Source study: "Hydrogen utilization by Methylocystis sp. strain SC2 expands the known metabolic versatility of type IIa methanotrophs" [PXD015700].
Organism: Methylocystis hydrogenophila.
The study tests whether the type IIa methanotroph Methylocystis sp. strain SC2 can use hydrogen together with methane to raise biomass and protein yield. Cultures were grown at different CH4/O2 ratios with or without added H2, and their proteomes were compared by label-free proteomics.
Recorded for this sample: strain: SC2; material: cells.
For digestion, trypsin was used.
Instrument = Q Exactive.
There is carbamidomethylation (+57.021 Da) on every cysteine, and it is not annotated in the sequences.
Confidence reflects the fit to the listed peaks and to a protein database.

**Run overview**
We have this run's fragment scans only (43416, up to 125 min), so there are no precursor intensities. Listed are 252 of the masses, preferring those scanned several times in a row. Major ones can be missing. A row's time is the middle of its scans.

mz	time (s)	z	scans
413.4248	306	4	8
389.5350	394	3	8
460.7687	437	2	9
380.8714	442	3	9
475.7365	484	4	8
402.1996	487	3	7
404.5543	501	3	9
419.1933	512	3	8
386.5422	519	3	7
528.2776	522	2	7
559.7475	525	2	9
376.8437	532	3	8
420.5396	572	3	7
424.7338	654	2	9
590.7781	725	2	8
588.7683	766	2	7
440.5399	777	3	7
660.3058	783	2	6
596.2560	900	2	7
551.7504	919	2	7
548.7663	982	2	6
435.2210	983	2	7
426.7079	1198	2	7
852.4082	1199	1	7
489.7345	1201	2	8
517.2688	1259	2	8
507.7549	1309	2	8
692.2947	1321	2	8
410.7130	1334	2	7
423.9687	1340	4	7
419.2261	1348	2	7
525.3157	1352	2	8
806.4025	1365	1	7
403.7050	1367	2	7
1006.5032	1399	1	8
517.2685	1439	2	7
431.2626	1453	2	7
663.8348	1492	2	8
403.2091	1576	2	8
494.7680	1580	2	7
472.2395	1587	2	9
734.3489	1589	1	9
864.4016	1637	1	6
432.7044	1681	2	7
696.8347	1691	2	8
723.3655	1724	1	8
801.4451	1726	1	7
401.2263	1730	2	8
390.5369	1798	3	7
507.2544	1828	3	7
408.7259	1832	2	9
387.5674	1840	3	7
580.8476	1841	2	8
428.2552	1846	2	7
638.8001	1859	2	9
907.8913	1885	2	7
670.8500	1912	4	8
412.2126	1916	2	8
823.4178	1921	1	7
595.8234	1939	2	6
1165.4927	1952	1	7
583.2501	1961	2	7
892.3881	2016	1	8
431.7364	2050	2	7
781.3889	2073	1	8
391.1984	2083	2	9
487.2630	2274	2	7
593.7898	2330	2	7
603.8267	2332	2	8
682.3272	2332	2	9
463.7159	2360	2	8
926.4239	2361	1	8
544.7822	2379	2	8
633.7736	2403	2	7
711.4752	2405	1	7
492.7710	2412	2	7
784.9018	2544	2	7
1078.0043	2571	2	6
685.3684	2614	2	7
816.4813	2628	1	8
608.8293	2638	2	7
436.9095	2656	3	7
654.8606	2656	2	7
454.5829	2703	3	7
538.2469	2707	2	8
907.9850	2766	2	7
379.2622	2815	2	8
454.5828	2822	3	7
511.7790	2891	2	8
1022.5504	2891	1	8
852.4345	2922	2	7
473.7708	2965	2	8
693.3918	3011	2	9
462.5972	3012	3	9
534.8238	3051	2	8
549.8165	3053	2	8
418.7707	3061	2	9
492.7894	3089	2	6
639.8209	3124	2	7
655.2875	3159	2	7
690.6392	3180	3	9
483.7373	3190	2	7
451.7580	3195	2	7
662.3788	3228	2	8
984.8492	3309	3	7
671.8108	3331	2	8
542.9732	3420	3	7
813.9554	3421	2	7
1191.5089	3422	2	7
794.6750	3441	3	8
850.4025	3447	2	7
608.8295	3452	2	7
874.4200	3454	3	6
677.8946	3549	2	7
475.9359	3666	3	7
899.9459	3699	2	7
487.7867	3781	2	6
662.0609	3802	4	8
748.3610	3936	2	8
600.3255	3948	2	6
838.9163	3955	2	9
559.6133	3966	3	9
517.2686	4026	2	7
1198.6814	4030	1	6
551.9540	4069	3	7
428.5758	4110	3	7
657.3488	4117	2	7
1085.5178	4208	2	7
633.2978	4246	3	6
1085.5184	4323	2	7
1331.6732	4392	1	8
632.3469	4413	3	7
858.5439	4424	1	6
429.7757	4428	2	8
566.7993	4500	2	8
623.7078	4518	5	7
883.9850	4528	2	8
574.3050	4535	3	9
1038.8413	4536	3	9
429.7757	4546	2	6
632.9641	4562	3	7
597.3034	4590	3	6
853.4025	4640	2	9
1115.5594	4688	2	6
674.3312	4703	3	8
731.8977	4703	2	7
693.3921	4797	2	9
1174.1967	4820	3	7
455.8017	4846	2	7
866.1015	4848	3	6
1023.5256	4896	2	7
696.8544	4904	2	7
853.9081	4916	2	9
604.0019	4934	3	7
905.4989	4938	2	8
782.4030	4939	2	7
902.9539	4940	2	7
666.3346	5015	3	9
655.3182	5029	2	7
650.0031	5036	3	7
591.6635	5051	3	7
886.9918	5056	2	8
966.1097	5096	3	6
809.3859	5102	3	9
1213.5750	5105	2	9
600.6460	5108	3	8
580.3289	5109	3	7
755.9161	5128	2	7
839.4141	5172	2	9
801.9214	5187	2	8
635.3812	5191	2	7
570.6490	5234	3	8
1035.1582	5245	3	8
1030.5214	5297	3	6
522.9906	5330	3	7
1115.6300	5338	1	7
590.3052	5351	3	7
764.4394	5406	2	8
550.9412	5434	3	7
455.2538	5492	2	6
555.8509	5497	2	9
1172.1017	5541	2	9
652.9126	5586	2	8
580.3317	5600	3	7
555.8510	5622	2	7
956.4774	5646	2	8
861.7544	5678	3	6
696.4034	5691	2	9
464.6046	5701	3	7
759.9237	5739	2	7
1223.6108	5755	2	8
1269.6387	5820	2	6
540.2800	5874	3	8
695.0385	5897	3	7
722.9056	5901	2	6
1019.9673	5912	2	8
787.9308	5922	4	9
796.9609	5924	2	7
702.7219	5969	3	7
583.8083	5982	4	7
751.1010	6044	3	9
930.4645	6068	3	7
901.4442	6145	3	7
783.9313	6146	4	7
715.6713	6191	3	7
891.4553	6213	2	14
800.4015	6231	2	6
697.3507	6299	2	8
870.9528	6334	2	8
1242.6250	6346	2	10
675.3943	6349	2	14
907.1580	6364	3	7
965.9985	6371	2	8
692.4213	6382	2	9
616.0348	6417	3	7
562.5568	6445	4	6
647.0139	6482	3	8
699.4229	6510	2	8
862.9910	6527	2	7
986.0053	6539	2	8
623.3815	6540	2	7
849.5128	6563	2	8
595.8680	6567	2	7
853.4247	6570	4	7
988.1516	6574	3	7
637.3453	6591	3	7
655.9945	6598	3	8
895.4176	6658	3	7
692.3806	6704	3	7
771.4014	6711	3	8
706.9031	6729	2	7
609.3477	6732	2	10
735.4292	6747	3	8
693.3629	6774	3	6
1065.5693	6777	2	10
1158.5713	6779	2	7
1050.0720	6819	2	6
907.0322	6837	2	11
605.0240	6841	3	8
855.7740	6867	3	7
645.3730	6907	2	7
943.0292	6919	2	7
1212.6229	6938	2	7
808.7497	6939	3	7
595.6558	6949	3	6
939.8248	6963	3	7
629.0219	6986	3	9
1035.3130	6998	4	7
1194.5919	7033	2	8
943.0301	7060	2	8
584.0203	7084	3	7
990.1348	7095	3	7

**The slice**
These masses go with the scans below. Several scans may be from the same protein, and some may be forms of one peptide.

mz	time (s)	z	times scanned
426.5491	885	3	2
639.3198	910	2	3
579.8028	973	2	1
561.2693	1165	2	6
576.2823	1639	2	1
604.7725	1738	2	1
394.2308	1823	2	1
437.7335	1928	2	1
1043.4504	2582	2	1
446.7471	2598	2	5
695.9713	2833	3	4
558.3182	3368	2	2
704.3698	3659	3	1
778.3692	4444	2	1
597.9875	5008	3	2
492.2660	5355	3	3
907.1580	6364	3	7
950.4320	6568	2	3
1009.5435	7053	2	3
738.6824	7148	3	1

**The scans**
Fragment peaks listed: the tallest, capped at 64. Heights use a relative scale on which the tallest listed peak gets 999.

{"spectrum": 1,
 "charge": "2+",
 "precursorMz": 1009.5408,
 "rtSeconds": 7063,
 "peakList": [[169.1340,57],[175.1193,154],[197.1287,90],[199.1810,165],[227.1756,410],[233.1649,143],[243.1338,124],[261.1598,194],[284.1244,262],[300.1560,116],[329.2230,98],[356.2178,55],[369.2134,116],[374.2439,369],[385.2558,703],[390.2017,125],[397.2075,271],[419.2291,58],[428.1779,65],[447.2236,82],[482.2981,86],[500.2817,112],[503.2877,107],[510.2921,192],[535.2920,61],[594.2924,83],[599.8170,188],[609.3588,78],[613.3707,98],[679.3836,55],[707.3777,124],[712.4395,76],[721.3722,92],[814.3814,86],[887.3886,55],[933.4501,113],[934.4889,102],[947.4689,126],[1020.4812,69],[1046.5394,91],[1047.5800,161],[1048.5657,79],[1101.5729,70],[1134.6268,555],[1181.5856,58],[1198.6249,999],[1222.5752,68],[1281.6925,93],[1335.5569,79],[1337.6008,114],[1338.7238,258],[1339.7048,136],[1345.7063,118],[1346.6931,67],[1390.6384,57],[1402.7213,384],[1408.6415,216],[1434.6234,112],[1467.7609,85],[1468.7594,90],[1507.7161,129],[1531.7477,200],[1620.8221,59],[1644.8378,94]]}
Peak annotations:
175.1193 y1
199.1810 a2
227.1756 b2
233.1649 int LF-28
243.1338 int LE
261.1598 int LF
300.1560 int LEG
374.2439 b3
385.2558 y3
390.2017 int FLE
447.2236 int FLEG
500.2817 y4
503.2877 int LFLE
599.8170 y10(2+)
613.3707 y5
712.4395 y6
1101.5729 y9
1134.6268 y10-64
1181.5856 y10-17
1198.6249 y10
1281.6925 y11-64
1338.7238 y12-64
1345.7063 y11
1402.7213 y12
1467.7609 y13-64
1468.7594 y13-64 iso1
1531.7477 y13
1644.8378 y14
Peptide: ILFLEGFPNM[Oxidation]QVLDPLR (confidence 0.99)
Source protein: Bacterioferritin (bfr, A0A3G8M880, Methylocystis rosea)

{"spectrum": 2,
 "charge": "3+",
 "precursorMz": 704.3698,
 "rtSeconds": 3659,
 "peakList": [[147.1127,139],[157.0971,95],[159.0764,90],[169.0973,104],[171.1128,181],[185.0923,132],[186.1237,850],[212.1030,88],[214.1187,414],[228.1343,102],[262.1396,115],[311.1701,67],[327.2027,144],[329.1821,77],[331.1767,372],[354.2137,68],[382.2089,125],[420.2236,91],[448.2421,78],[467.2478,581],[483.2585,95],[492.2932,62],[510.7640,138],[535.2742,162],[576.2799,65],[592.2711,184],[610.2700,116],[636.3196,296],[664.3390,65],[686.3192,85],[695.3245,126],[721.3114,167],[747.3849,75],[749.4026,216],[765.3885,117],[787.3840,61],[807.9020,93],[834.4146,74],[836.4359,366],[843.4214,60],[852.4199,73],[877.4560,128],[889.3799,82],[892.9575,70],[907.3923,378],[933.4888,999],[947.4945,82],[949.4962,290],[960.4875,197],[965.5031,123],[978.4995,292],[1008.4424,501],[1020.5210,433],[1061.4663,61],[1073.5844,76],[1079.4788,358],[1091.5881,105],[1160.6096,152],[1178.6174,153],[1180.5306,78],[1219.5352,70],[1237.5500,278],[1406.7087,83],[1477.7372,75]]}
Peak annotations:
147.1127 y1
157.0971 int SP-28
171.1128 int VA
185.0923 int SP
186.1237 a2
214.1187 b2
262.1396 y2
327.2027 b3
448.2421 y4
467.2478 y9(2+)
510.7640 y10(2+)
535.2742 y5
636.3196 y6
749.4026 y7
807.9020 y16(2+)
834.4146 y17-18(2+)
836.4359 y8
843.4214 y17(2+)
877.4560 b9
892.9575 y18(2+)
933.4888 y9
949.4962 y19(2+)
960.4875 b10-18
978.4995 b10
1020.5210 y10
1091.5881 b11
1160.6096 b12-18
1178.6174 b12
1406.7087 y14
1477.7372 y15
Peptide: NVIVAHAGDTLSPSLTSSVDK (confidence 0.99)
Source protein: Bifunctional metallophosphatase/5'-nucleotidase (EHO51_04620, A0A3G8M278, Methylocystis rosea)

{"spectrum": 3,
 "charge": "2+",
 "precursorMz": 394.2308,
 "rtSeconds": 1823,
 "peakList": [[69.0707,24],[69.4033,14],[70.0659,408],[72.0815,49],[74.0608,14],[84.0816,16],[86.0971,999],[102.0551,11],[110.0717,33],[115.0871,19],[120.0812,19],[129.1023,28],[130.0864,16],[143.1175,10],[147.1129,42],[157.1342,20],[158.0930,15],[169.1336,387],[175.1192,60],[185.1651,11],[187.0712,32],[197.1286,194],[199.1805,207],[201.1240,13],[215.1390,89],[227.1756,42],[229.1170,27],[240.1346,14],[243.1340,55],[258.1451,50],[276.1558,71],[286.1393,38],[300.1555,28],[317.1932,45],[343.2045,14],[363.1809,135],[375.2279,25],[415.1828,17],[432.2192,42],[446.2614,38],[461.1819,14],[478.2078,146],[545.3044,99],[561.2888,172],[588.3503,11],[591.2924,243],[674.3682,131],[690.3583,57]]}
Peak annotations:
72.0815 imm(V)
84.0816 imm(K-17)
86.0971 imm(L/I)
102.0551 imm(E)
129.1023 y1-18
130.0864 y1-17
147.1129 y1
187.0712 int DA
199.1805 a2
201.1240 int ID-28
227.1756 b2
229.1170 int ID
258.1451 y2-18
276.1558 y2
286.1393 int DAV
300.1555 int IDA
375.2279 y3
415.1828 int DAVE
446.2614 y4
561.2888 y5
674.3682 y6
Peptide: IIDAVEK (confidence 0.65); else ILDAVEK (confidence 0.35)
These differ only by I and L, which have the same mass.
Source protein: Bifunctional metallophosphatase/5'-nucleotidase (EHO51_04620, A0A3G8M278, Methylocystis rosea)

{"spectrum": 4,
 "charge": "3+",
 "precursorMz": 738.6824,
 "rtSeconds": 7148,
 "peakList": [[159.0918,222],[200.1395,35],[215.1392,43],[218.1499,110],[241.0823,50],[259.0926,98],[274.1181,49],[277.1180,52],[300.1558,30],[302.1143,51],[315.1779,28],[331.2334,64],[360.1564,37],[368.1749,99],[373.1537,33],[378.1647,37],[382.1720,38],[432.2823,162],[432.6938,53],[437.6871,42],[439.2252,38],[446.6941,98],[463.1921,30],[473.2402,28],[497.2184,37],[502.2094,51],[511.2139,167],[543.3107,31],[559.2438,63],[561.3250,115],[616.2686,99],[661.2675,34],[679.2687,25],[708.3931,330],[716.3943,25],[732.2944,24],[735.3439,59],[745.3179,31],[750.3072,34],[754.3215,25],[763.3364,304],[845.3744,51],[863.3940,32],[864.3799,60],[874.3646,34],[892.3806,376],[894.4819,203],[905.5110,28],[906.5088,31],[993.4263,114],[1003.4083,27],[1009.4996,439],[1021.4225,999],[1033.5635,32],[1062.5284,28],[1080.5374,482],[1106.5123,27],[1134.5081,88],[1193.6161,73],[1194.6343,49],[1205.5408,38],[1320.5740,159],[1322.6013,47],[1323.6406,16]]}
Peak annotations:
159.0918 imm(W)
200.1395 y2-18
215.1392 int TL
218.1499 y2
241.0823 int EE-18
259.0926 int EE
274.1181 int DW-28
277.1180 int FE
300.1558 int IAD
302.1143 int DW
315.1779 b3
331.2334 y3
360.1564 int FET-18
373.1537 int ADW
378.1647 int FET
382.1720 b7(2+)
432.2823 y4
437.6871 b8-18(2+)
439.2252 y7-17(2+)
446.6941 b8(2+)
502.2094 b9-18(2+)
511.2139 b9(2+)
543.3107 y5-18
559.2438 b5
561.3250 y5
616.2686 b6
708.3931 y6
735.3439 a7
763.3364 b7
864.3799 a8
874.3646 b8-18
892.3806 b8
993.4263 a9
1003.4083 b9-18
1009.4996 y8
1021.4225 b9
1062.5284 y9-18
1080.5374 y9
1106.5123 a10
1134.5081 b10
1193.6161 y10
1205.5408 b11
1320.5740 b12
Peptide: SARDEGFEEIADWFETLAK (confidence 0.99)
Source protein: Rubrerythrin (EHO51_08140, A0A3G8M4X7, Methylocystis rosea)

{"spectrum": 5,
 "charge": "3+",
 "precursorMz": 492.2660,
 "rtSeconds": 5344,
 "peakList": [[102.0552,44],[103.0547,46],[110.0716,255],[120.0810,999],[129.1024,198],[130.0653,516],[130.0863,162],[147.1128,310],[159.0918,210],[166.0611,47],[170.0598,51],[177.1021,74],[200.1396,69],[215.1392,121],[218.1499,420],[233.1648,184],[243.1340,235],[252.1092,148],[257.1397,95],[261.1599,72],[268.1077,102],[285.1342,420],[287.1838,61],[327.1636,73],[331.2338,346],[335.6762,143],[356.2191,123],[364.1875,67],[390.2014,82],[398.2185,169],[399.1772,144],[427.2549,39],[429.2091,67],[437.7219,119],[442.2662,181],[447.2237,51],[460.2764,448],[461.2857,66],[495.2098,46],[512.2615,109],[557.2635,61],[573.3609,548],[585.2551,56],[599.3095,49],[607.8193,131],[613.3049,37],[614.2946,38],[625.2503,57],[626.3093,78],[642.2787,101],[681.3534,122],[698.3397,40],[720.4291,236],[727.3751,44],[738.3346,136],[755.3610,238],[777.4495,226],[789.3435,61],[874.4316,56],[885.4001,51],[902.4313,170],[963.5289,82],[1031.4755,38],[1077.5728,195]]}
Peak annotations:
102.0552 imm(E)
110.0716 imm(H)
120.0810 imm(F)
129.1024 y1-18
130.0863 y1-17
147.1128 y1
159.0918 imm(W)
200.1396 y2-18
215.1392 int LE-28
218.1499 y2
233.1648 a2
243.1340 int LE
252.1092 int HN
257.1397 int FH-28
261.1599 b2
285.1342 int FH
287.1838 y5(2+)
331.2338 y3
356.2191 int LEL
390.2014 int FLE
398.2185 b3
399.1772 int FHN
427.2549 int LELA
442.2662 y4-18
447.2237 int GFLE
460.2764 y4
495.2098 int HNWG
512.2615 b4
573.3609 y5
585.2551 int FHNW
599.3095 y10-17(2+)
607.8193 y10(2+)
681.3534 y11(2+)
698.3397 b5
720.4291 y6
738.3346 b6-17
755.3610 b6
777.4495 y7
874.4316 a7
885.4001 b7-17
902.4313 b7
963.5289 y8
1077.5728 y9
Peptide: IFHNWGFLELAK (confidence 0.99)
Source protein: Bacterioferritin (bfr, A0A3G8M880, Methylocystis rosea)

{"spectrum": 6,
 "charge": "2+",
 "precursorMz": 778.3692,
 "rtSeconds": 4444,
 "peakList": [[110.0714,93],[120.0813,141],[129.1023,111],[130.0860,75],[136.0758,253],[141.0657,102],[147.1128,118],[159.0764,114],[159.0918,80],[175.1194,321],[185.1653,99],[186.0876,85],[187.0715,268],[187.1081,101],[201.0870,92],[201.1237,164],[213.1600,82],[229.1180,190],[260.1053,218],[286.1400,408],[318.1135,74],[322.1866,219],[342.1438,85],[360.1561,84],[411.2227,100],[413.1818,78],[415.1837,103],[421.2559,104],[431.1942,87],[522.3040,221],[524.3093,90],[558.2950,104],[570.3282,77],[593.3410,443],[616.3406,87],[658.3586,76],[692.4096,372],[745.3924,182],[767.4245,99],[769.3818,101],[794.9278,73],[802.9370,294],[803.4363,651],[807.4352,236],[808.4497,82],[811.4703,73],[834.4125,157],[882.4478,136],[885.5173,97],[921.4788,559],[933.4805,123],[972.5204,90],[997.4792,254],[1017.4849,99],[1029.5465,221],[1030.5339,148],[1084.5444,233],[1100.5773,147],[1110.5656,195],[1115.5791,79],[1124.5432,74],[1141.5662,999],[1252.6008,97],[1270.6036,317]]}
Peak annotations:
120.0813 imm(F)
136.0758 imm(Y)
159.0764 a2
175.1194 y1
187.0715 b2
201.1237 int TV
229.1180 int VE
286.1400 b3
322.1866 y2
415.1837 b4
421.2559 y3
522.3040 y4
593.3410 y5
692.4096 y6
807.4352 y7
921.4788 y8
1084.5444 y9
1124.5432 y10-17
1141.5662 y10
1252.6008 y11-18
1270.6036 y11
Peptide: ADVEGYNDVATVFR (confidence 0.99)
Source protein: Rubrerythrin (EHO51_08140, A0A3G8M4X7, Methylocystis rosea)

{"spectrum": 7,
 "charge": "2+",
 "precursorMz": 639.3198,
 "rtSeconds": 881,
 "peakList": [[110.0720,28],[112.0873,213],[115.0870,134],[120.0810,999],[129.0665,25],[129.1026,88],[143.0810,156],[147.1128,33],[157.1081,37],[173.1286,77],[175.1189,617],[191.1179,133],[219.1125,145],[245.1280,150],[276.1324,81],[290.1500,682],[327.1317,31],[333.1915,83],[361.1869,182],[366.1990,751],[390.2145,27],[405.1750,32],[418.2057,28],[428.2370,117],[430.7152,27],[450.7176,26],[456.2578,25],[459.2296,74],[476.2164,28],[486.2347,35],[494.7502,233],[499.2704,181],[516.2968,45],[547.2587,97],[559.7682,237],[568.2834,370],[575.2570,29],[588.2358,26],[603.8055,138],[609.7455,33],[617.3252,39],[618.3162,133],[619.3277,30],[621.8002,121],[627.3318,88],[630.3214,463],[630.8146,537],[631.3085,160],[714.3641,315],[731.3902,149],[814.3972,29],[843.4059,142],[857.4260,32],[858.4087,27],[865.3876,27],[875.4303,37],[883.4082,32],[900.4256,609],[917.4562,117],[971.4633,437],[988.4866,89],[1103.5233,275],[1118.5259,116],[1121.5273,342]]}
Peak annotations:
112.0873 imm(R-17)
115.0870 a2
120.0810 imm(F)
129.0665 int AG
143.0810 b2
157.1081 y1-18
175.1189 y1
191.1179 int AF-28
219.1125 int AF
276.1324 int FAG
290.1500 b3
333.1915 a4
361.1869 b4
366.1990 y6(2+)
390.2145 a5
405.1750 int FAGE
418.2057 b5
428.2370 y3-17
430.7152 y7(2+)
450.7176 y8-17(2+)
459.2296 y8(2+)
486.2347 y9-17(2+)
494.7502 y9(2+)
499.2704 y4-17
516.2968 y4
547.2587 b6
559.7682 y10-17(2+)
568.2834 y10(2+)
603.8055 y11(2+)
627.3318 y5-17
630.3214 prec-18(2+)
630.8146 prec-17(2+)
714.3641 y6-17
731.3902 y6
843.4059 y7-17
900.4256 y8-17
917.4562 y8
971.4633 y9-17
988.4866 y9
1103.5233 b11
1118.5259 y10-17
Peptide: AAFAGESQANRR (confidence 0.99)
Source protein: Rubrerythrin (EHO51_08140, A0A3G8M4X7, Methylocystis rosea)

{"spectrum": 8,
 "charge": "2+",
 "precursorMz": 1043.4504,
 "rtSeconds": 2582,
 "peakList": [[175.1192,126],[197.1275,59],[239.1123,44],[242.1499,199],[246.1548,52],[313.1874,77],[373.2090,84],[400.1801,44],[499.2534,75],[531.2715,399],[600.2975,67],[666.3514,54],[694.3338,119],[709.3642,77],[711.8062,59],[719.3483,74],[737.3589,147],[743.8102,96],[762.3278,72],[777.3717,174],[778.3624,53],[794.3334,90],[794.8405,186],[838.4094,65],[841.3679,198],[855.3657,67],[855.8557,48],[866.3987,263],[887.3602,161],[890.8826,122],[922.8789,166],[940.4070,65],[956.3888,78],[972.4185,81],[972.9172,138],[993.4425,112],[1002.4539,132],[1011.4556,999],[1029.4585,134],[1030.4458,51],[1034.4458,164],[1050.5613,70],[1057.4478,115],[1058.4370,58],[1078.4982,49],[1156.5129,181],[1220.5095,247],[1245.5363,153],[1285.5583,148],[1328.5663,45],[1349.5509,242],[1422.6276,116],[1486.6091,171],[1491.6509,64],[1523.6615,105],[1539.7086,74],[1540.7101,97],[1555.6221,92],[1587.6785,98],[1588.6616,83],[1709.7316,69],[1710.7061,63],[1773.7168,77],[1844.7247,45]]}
Peak annotations:
175.1192 y1
239.1123 int TH
242.1499 b3
246.1548 y2
313.1874 b4
499.2534 b6
531.2715 y5
600.2975 b7
694.3338 y6
709.3642 a8
711.8062 y12-64(2+)
719.3483 b8-18
737.3589 b8
743.8102 y12(2+)
762.3278 y13-64(2+)
777.3717 y7-64
794.3334 y13(2+)
838.4094 a9
841.3679 y7
855.3657 b16(2+)
866.3987 b9
887.3602 y15(2+)
890.8826 y16-64(2+)
922.8789 y16(2+)
956.3888 y8
972.4185 y17(2+)
972.9172 y17(2+) iso1
993.4425 y9-64
1011.4556 b10-18
1029.4585 b10
1034.4458 prec-18(2+)
1057.4478 y9
1156.5129 y10-64
1220.5095 y10
1245.5363 b12
1285.5583 y11-64
1349.5509 y11
1486.6091 y12
1523.6615 y13-64
1555.6221 b14
1587.6785 y13
1709.7316 b16
1773.7168 y15
Peptide: AAVAGETHEYTDM[Oxidation]YPGMAR (confidence 0.99)
Source protein: Rubrerythrin (EHO51_08140, A0A3G8M4X7, Methylocystis rosea)

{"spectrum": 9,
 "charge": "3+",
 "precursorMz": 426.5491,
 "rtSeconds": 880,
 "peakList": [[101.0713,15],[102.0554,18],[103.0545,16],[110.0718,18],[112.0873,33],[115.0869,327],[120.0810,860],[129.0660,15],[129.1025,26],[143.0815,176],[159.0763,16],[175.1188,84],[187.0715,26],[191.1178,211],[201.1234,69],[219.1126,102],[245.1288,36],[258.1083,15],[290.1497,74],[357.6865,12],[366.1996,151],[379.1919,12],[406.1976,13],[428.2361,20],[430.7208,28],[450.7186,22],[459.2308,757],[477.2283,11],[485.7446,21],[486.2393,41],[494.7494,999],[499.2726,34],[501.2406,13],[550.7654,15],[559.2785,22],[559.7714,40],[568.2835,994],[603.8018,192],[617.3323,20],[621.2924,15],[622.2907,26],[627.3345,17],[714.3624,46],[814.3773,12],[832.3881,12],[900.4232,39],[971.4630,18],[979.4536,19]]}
Same neutral mass as scan 7, at another charge and at about the same time. The peaks in common include that scan's b3, y1, y6(2+), y7(2+), y8(2+), y9(2+), y10(2+) and y11(2+).
Peak annotations:
101.0713 imm(Q)
102.0554 imm(E)
112.0873 imm(R-17)
115.0869 a2
120.0810 imm(F)
129.0660 int AG
143.0815 b2
159.0763 int GE-28
175.1188 y1
187.0715 int GE
191.1178 int AF-28
219.1126 int AF
258.1083 int AGE
290.1497 b3
357.6865 y6-17(2+)
366.1996 y6(2+)
379.1919 y10(3+)
428.2361 y3-17
430.7208 y7(2+)
450.7186 y8-17(2+)
459.2308 y8(2+)
485.7446 y9-18(2+)
486.2393 y9-17(2+)
494.7494 y9(2+)
499.2726 y4-17
559.2785 y10-18(2+)
559.7714 y10-17(2+)
568.2835 y10(2+)
603.8018 y11(2+)
627.3345 y5-17
714.3624 y6-17
900.4232 y8-17
971.4630 y9-17
Peptide: AAFAGESQANRR (confidence 0.99)
Source protein: Rubrerythrin (EHO51_08140, A0A3G8M4X7, Methylocystis rosea)

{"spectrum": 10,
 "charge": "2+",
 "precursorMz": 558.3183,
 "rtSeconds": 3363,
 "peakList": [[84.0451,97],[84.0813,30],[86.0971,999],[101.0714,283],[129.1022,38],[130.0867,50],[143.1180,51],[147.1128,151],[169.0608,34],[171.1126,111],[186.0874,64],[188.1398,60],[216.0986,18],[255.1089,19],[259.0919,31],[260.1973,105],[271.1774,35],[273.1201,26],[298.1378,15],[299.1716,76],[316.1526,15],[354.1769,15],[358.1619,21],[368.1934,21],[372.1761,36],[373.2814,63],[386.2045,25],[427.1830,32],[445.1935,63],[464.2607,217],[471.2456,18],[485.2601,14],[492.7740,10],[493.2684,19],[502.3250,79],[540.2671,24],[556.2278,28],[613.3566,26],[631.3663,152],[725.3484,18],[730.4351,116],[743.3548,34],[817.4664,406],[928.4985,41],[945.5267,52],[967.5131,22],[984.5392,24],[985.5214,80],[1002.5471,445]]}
Peak annotations: no ion series assigned
Peptide: not identified

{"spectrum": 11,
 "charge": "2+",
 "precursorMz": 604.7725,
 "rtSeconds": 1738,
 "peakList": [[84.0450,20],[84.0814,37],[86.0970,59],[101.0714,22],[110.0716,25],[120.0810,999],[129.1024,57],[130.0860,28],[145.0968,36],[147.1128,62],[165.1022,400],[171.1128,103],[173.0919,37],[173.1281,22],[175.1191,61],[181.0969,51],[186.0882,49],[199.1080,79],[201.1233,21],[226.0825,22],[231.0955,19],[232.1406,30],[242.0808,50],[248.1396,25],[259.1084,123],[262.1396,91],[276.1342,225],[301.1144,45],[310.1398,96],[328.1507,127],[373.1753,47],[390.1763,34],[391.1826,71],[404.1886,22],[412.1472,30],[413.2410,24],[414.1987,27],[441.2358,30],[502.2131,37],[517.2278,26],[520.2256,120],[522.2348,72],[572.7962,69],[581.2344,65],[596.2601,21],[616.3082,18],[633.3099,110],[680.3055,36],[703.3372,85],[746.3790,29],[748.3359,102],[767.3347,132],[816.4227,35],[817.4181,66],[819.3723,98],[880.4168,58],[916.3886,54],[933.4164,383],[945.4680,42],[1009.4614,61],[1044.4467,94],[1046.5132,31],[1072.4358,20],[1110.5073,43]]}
Peak annotations:
84.0450 imm(E-18)
84.0814 imm(K-17)
86.0970 imm(L/I)
101.0714 imm(Q)
120.0810 imm(F)
129.1024 y1-18
130.0860 y1-17
147.1128 y1
186.0882 int NA
248.1396 a2
259.1084 b2-17
262.1396 y2
276.1342 b2
301.1144 int NAD
373.1753 y3-18
390.1763 b3
391.1826 y3
414.1987 int NADI
502.2131 y4-18
520.2256 y4
522.2348 y9-18(2+)
596.2601 prec-17(2+)
633.3099 y5
748.3359 y6
819.3723 y7
916.3886 y8-17
933.4164 y8
Peptide: FQNADIEEDK (confidence 0.99)
Source protein: NfeD-like C-terminal domain-containing protein (F7D13_10310, A0ABX6EIY3, Methylocystis rosea)

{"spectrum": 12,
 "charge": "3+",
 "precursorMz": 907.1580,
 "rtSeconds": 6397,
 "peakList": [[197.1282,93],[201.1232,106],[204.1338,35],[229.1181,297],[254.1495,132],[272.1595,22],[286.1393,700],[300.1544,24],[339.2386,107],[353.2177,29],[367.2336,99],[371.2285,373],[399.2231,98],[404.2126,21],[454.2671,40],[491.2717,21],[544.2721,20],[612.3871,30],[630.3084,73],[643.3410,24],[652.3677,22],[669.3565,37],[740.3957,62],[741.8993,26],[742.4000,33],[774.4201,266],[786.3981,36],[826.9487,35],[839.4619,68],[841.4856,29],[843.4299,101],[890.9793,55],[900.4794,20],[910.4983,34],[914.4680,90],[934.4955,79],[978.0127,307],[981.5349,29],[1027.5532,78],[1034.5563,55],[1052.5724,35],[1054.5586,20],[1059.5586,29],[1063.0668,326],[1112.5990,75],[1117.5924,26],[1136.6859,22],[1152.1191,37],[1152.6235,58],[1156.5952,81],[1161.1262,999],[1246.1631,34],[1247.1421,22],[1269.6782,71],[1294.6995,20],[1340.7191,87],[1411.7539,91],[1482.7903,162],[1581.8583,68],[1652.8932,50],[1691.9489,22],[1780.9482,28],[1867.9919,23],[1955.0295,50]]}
Peak annotations: no ion series assigned
Peptide: no confident match

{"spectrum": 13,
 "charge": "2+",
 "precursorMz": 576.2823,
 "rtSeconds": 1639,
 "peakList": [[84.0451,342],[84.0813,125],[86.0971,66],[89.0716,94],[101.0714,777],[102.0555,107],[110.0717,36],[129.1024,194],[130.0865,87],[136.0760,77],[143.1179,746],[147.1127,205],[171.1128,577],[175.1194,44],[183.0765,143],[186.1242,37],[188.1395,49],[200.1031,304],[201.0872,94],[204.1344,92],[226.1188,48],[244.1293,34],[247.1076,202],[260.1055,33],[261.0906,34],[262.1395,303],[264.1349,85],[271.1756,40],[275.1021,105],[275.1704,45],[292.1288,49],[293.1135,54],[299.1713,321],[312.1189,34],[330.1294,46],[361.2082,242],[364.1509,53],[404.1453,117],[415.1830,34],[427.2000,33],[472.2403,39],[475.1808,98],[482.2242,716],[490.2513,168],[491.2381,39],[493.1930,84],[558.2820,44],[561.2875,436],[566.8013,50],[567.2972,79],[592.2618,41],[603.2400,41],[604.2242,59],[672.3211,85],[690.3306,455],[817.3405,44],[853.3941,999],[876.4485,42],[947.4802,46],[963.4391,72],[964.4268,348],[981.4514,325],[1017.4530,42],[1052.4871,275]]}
Peak annotations:
84.0451 imm(E-18)
84.0813 imm(K-17)
101.0714 imm(Q)
102.0555 imm(E)
129.1024 y1-18
130.0865 y1-17
136.0760 imm(Y)
143.1179 a2
147.1127 y1
171.1128 b2
183.0765 int EA-18
200.1031 int AQ
201.0872 int EA
244.1293 y2-18
262.1395 y2
264.1349 int QY-28
271.1756 a3
275.1021 int YE-18
292.1288 int QY
293.1135 int YE
299.1713 b3
312.1189 int EAE-18
330.1294 int EAE
361.2082 y3
364.1509 int YEA
415.1830 int AEVD
427.2000 y7(2+)
472.2403 y4-18
482.2242 y8-18(2+)
490.2513 y4
493.1930 int YEAE
561.2875 y5
672.3211 y6-18
690.3306 y6
853.3941 y7
963.4391 y8-18
964.4268 y8-17
981.4514 y8
1052.4871 y9
Peptide: VAQYEAEVDK (confidence 0.99)
Source protein: Bifunctional metallophosphatase/5'-nucleotidase (EHO51_04620, A0A3G8M278, Methylocystis rosea)

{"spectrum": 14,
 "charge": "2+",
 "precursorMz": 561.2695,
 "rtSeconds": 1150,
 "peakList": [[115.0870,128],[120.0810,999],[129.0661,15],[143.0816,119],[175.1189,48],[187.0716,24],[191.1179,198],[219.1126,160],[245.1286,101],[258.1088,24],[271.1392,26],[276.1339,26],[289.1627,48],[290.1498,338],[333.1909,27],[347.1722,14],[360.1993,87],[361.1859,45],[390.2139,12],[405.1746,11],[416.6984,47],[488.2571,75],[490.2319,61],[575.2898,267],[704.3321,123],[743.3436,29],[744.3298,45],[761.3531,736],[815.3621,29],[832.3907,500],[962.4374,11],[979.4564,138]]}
Relative to scan 7, the neutral mass is about 156.10 Da lighter. Shared peaks include that scan's b2, b3, b4 and y1. Shifted by that mass, divided by the ion's charge: scan 7's y4 to 360.1993 (y3 here), y6 to 575.2898 (y5 here), y8 to 761.3531 (y7 here), y9 to 832.3907 (y8 here), y9(2+) to 416.6984 (y8(2+) here).
Peak annotations:
115.0870 a2
120.0810 imm(F)
129.0661 int AG
143.0816 b2
175.1189 y1
187.0716 int GE
191.1179 int AF-28
219.1126 int AF
258.1088 int AGE
276.1339 int FAG
289.1627 y2
290.1498 b3
333.1909 a4
347.1722 int AFAG
360.1993 y3
361.1859 b4
405.1746 int FAGE
416.6984 y8(2+)
488.2571 y4
490.2319 y9(2+)
575.2898 y5
704.3321 y6
743.3436 y7-18
744.3298 b8-18
761.3531 y7
815.3621 b9-18
832.3907 y8
962.4374 y9-17
979.4564 y9
Peptide: AAFAGESQANR (confidence 0.99)
Source protein: Rubrerythrin (EHO51_08140, A0A3G8M4X7, Methylocystis rosea)

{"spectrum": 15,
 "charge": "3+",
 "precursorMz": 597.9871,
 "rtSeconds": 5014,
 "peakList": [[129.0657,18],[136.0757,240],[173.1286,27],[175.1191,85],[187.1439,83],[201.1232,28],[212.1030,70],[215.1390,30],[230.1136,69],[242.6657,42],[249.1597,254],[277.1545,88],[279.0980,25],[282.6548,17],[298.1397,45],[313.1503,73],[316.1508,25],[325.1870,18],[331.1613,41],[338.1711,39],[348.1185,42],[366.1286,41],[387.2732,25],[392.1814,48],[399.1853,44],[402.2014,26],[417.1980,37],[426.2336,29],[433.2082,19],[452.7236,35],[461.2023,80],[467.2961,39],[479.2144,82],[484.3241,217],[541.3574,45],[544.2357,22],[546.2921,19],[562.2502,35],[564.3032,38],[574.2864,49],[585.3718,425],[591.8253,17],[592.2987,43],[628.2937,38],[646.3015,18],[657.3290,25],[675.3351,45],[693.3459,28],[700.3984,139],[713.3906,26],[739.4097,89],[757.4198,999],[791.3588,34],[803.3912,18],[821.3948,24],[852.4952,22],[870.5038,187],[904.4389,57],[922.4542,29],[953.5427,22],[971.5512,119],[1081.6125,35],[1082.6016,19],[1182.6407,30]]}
Peak annotations:
136.0757 imm(Y)
173.1286 int SI-28
175.1191 y1
187.1439 int IT-28
201.1232 int SI
212.1030 int TQ-18
215.1390 int IT
230.1136 int TQ
242.6657 y4(2+)
249.1597 a2
277.1545 b2
279.0980 int YD
298.1397 int DSI-18
313.1503 int TQT-18
316.1508 int DSI
331.1613 int TQT
348.1185 int YDS-18
366.1286 int YDS
387.2732 y3
392.1814 b3
417.1980 int DSIT
461.2023 b4-18
467.2961 y4-17
479.2144 b4
484.3241 y4
564.3032 a5
574.2864 b5-18
585.3718 y5
591.8253 y11-18(2+)
592.2987 b5
675.3351 b6-18
693.3459 b6
700.3984 y6
739.4097 y7-18
757.4198 y7
803.3912 b7-18
852.4952 y8-18
870.5038 y8
904.4389 b8-18
922.4542 b8
953.5427 y9-18
971.5512 y9
1182.6407 y11-18
Peptide: IYDSITQTIGDTPLVR (confidence 0.99)
Source protein: cysteine synthase (cysK_2, A0A9W6GXR1, Methylocystis echinoides)

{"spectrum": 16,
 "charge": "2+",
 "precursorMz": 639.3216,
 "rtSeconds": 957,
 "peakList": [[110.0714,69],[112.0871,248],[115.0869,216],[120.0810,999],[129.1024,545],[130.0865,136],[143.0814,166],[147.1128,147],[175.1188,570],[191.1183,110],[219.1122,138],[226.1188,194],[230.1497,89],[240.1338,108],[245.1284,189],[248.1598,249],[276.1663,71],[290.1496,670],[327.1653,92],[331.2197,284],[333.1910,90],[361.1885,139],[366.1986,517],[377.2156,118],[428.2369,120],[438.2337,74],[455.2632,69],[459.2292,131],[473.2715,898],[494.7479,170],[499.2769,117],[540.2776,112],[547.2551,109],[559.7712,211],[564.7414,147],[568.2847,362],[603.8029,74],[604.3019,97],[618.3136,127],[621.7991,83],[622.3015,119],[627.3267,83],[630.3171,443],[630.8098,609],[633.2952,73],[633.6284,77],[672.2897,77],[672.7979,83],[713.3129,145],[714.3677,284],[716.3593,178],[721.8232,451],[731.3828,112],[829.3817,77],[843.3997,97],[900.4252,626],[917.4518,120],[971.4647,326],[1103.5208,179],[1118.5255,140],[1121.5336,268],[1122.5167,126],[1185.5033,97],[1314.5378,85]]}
The same neutral mass as scan 9, in a different charge state. Shared peaks include scan 9's b2, b3, y1, y6(2+), y8(2+), y9(2+), y10(2+) and y11(2+).
Peak annotations:
112.0871 imm(R-17)
115.0869 a2
120.0810 imm(F)
143.0814 b2
175.1188 y1
191.1183 int AF-28
219.1122 int AF
290.1496 b3
331.2197 y2
333.1910 a4
361.1885 b4
366.1986 y6(2+)
428.2369 y3-17
459.2292 y8(2+)
494.7479 y9(2+)
499.2769 y4-17
547.2551 b6
559.7712 y10-17(2+)
568.2847 y10(2+)
603.8029 y11(2+)
604.3019 y11(2+) iso1
627.3267 y5-17
630.3171 prec-18(2+)
630.8098 prec-17(2+)
714.3677 y6-17
731.3828 y6
843.3997 y7-17
900.4252 y8-17
917.4518 y8
971.4647 y9-17
1103.5208 b11
1118.5255 y10-17
Peptide: AAFAGESQANRR (confidence 0.99)
Source protein: Rubrerythrin (EHO51_08140, A0A3G8M4X7, Methylocystis rosea)

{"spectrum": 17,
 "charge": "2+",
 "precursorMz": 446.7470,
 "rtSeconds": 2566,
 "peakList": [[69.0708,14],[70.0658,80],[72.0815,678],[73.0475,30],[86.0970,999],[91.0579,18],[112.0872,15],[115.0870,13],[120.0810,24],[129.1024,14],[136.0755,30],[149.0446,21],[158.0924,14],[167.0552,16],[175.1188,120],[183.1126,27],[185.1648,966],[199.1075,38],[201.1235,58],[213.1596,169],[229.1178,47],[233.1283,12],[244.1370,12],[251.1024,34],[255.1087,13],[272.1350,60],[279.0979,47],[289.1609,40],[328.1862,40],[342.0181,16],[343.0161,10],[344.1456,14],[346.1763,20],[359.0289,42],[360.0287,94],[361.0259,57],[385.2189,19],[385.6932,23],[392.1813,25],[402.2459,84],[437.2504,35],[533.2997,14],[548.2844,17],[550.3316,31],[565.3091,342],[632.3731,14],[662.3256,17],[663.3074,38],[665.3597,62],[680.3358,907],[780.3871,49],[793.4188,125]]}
Peak annotations:
72.0815 imm(V)
86.0970 imm(L/I)
112.0872 imm(R-17)
136.0755 imm(Y)
158.0924 y1-17
175.1188 y1
185.1648 a2
201.1235 int ID-28
213.1596 b2
229.1178 int ID
251.1024 int DY-28
272.1350 y2-17
279.0979 int DY
289.1609 y2
328.1862 b3
385.2189 y3-17
392.1813 int IDY
402.2459 y3
548.2844 y4-17
565.3091 y4
662.3256 y5-18
663.3074 y5-17
680.3358 y5
793.4188 y6
Peptide: VIDYLNR (confidence 0.99)
Source protein: Bacterioferritin (bfr, A0A3G8M880, Methylocystis rosea)

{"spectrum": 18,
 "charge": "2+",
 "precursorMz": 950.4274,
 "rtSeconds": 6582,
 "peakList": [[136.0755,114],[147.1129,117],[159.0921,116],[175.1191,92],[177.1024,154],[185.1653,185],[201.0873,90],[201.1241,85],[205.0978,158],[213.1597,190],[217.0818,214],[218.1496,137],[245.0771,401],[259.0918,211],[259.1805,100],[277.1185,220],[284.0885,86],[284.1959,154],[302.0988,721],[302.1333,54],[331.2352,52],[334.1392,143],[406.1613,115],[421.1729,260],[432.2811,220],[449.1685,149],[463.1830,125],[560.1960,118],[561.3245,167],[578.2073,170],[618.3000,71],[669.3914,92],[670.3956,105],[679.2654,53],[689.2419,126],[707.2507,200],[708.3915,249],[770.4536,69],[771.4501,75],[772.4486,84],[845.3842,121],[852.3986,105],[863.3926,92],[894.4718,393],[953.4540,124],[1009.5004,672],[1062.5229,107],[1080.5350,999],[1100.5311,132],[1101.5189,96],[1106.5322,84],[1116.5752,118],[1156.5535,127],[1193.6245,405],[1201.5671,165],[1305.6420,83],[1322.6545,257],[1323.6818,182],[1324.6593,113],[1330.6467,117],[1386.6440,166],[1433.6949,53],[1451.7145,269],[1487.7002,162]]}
Relative to scan 4, this peptide measures about 314.19 Da lighter. The peaks in common include scan 4's y2, y3, y4, y5, y6, y8, y9 and y10. Moved by the same mass: scan 4's b8 to 578.2073 (b5 here), b9 to 707.2507 (b6 here).
Peak annotations:
147.1129 y1
159.0921 imm(W)
177.1024 int GF-28
201.1241 y2-17
205.0978 int GF
217.0818 a2
218.1496 y2
245.0771 b2
259.0918 int EE
277.1185 int FE
284.0885 b3-18
302.0988 b3
331.2352 y3
334.1392 int EGF
406.1613 int FEE
421.1729 a4
432.2811 y4
449.1685 b4
463.1830 int EGFE
560.1960 b5-18
561.3245 y5
578.2073 b5
689.2419 b6-18
707.2507 b6
708.3915 y6
894.4718 y7
1009.5004 y8
1062.5229 y9-18
1080.5350 y9
1193.6245 y10
1305.6420 y11-17
1322.6545 y11
1433.6949 y12-18
1451.7145 y12
Peptide: DEGFEEIADWFETLAK (confidence 0.90)
Source protein: Rubrerythrin (EHO51_08140, A0A3G8M4X7, Methylocystis rosea)

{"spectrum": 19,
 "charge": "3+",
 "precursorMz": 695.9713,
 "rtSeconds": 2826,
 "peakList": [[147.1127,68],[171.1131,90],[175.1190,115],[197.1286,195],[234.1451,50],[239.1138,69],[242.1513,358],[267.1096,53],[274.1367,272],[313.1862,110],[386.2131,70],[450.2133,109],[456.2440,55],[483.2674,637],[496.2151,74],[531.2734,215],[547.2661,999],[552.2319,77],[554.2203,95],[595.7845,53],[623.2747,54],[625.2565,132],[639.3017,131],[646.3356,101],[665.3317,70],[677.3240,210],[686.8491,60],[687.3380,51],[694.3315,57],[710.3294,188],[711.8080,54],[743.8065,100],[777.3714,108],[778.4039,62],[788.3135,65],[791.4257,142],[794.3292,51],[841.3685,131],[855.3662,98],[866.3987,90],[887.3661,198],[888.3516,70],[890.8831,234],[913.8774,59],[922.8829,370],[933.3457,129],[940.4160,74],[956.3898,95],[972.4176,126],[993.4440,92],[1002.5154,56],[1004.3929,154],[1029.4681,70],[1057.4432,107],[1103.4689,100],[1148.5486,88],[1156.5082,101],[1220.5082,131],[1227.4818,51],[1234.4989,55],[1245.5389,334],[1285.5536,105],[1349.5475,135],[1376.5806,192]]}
Same neutral mass as scan 8, at another charge, but 4 min later. A modification may sit on another residue here, which would move the fragments between the two sites. Recurring here: that scan's y9, y10, y11, y12(2+), y13(2+), y15(2+), y16(2+) and y17(2+).
Peak annotations:
171.1131 int AV
175.1190 y1
239.1138 int TH
242.1513 b3
267.1096 int HE
274.1367 y5(2+)
313.1862 b4
386.2131 y4-64
450.2133 y4
483.2674 y5-64
547.2661 y5
623.2747 b12(2+)
646.3356 y6-64
710.3294 y6
711.8080 y12-64(2+)
743.8065 y12(2+)
777.3714 y7-64
794.3292 y13(2+)
841.3685 y7
855.3662 y15-64(2+)
866.3987 b9
887.3661 y15(2+)
890.8831 y16-64(2+)
913.8774 y16-18(2+)
922.8829 y16(2+)
940.4160 y17-64(2+)
956.3898 y8
972.4176 y17(2+)
993.4440 y9-64
1029.4681 b10
1057.4432 y9
1156.5082 y10-64
1220.5082 y10
1245.5389 b12
1285.5536 y11-64
1349.5475 y11
1376.5806 b13
Peptide: AAVAGETHEYTDMYPGM[Oxidation]AR (confidence 0.99)
Source protein: Rubrerythrin (EHO51_08140, A0A3G8M4X7, Methylocystis rosea)

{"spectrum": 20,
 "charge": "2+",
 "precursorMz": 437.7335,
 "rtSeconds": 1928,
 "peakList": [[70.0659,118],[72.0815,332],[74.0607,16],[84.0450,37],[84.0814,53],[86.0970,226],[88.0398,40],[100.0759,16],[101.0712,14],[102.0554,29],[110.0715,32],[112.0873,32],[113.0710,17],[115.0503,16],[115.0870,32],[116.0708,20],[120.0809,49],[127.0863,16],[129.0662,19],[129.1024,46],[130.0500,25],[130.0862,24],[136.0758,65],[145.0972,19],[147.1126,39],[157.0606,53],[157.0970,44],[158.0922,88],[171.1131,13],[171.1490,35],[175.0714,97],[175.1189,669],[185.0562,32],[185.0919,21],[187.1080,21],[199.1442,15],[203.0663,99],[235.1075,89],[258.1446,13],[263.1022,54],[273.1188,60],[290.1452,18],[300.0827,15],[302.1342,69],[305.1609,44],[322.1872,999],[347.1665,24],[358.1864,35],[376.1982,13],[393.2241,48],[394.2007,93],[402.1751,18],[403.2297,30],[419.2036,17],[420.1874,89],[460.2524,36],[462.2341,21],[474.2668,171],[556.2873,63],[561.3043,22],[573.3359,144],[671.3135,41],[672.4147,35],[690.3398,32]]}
Peak annotations:
72.0815 imm(V)
86.0970 imm(L/I)
88.0398 imm(D)
112.0873 imm(R-17)
158.0922 y1-17
171.1131 int VA
171.1490 int VV-28
175.0714 a2
175.1189 y1
185.0562 b2-18
199.1442 int VV
203.0663 b2
273.1188 y2-17
290.1452 y2
302.1342 b3
403.2297 y3
474.2668 y4
573.3359 y5
Peptide: SDVVAIDR (confidence 0.99)
Source protein: Magnesium transport protein CorA (corA, A0ABX6EH85, Methylocystis rosea)

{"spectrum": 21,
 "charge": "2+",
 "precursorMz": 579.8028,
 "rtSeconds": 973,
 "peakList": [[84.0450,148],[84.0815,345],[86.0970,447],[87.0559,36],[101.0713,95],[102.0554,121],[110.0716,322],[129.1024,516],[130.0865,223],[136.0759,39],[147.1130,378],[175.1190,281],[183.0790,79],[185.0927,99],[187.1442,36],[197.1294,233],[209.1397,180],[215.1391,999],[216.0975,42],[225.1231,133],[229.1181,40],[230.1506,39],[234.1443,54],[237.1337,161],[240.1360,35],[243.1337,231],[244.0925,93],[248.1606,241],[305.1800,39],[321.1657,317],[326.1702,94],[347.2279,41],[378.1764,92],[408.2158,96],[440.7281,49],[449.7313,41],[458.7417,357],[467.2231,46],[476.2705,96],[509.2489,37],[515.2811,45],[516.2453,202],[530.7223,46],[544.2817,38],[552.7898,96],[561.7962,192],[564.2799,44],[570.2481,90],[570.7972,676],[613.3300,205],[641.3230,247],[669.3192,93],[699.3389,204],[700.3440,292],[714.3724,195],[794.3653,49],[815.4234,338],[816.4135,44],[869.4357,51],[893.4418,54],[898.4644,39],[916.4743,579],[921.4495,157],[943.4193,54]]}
Peak annotations:
84.0450 imm(E-18)
84.0815 imm(K-17)
86.0970 imm(L/I)
102.0554 a1
110.0716 imm(H)
129.1024 y1-18
130.0865 y1-17
147.1130 y1
215.1391 a2
225.1231 b2-18
229.1181 int EV
230.1506 y2-18
243.1337 b2
248.1606 y2
326.1702 b3-18
347.2279 y3
408.2158 y7(2+)
449.7313 y8-18(2+)
458.7417 y8(2+)
467.2231 int THEV
476.2705 y4
515.2811 y9(2+)
570.7972 prec-18(2+)
613.3300 y5
714.3724 y6
794.3653 b7-18
815.4234 y7
893.4418 b8-18
898.4644 y8-18
916.4743 y8
Peptide: ELTTTHEVTK (confidence 0.99)
Source protein: NfeD-like C-terminal domain-containing protein (F7D13_10310, A0ABX6EIY3, Methylocystis rosea)

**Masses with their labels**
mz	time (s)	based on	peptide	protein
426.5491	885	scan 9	AAFAGESQANRR	Rubrerythrin (A0A3G8M4X7)
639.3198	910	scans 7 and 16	AAFAGESQANRR	Rubrerythrin (A0A3G8M4X7)
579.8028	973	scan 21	ELTTTHEVTK	NfeD-like C-terminal domain-containing protein (A0ABX6EIY3)
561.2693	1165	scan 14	AAFAGESQANR	Rubrerythrin (A0A3G8M4X7)
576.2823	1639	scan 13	VAQYEAEVDK	Bifunctional metallophosphatase/5'-nucleotidase (A0A3G8M278)
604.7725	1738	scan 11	FQNADIEEDK	NfeD-like C-terminal domain-containing protein (A0ABX6EIY3)
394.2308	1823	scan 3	IIDAVEK (I or L uncertain)	Bifunctional metallophosphatase/5'-nucleotidase (A0A3G8M278)
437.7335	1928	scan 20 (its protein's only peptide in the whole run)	SDVVAIDR	corA (rests on one peptide)
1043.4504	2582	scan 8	AAVAGETHEYTDM[Oxidation]YPGMAR	Rubrerythrin (A0A3G8M4X7)
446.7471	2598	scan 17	VIDYLNR	bfr
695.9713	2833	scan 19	AAVAGETHEYTDMYPGM[Oxidation]AR	Rubrerythrin (A0A3G8M4X7)
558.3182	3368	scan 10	unknown	-
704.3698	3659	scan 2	NVIVAHAGDTLSPSLTSSVDK	Bifunctional metallophosphatase/5'-nucleotidase (A0A3G8M278)
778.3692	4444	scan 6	ADVEGYNDVATVFR	Rubrerythrin (A0A3G8M4X7)
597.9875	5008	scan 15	IYDSITQTIGDTPLVR	cysteine synthase (A0A9W6GXR1)
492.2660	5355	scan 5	IFHNWGFLELAK	bfr
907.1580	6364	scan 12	unknown	-
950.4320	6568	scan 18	DEGFEEIADWFETLAK	Rubrerythrin (A0A3G8M4X7)
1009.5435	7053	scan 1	ILFLEGFPNM[Oxidation]QVLDPLR	bfr
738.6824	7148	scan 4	SARDEGFEEIADWFETLAK	Rubrerythrin (A0A3G8M4X7)

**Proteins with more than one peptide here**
- Scans 1, 5 and 17: 3 peptides of Bacterioferritin (bfr, A0A3G8M880, Methylocystis rosea). These scans cover residues 7-13, 31-42 and 62-78 of its 160 residues.
- Scans 2, 3 and 13: 3 peptides of Bifunctional metallophosphatase/5'-nucleotidase (EHO51_04620, A0A3G8M278, Methylocystis rosea). These scans cover residues 70-90, 293-302 and 481-487 of its 502 residues.
- Scans 4, 6, 7, 8, 9, 14, 16, 18 and 19: 6 peptides of Rubrerythrin (EHO51_08140, A0A3G8M4X7, Methylocystis rosea). These scans cover residues 15-26, 34-47 and 85-122 of its 139 residues.
- Scans 11 and 21: 2 peptides of NfeD-like C-terminal domain-containing protein (F7D13_10310, A0ABX6EIY3, Methylocystis rosea). These scans cover residues 81-90 and 98-107 of its 154 residues.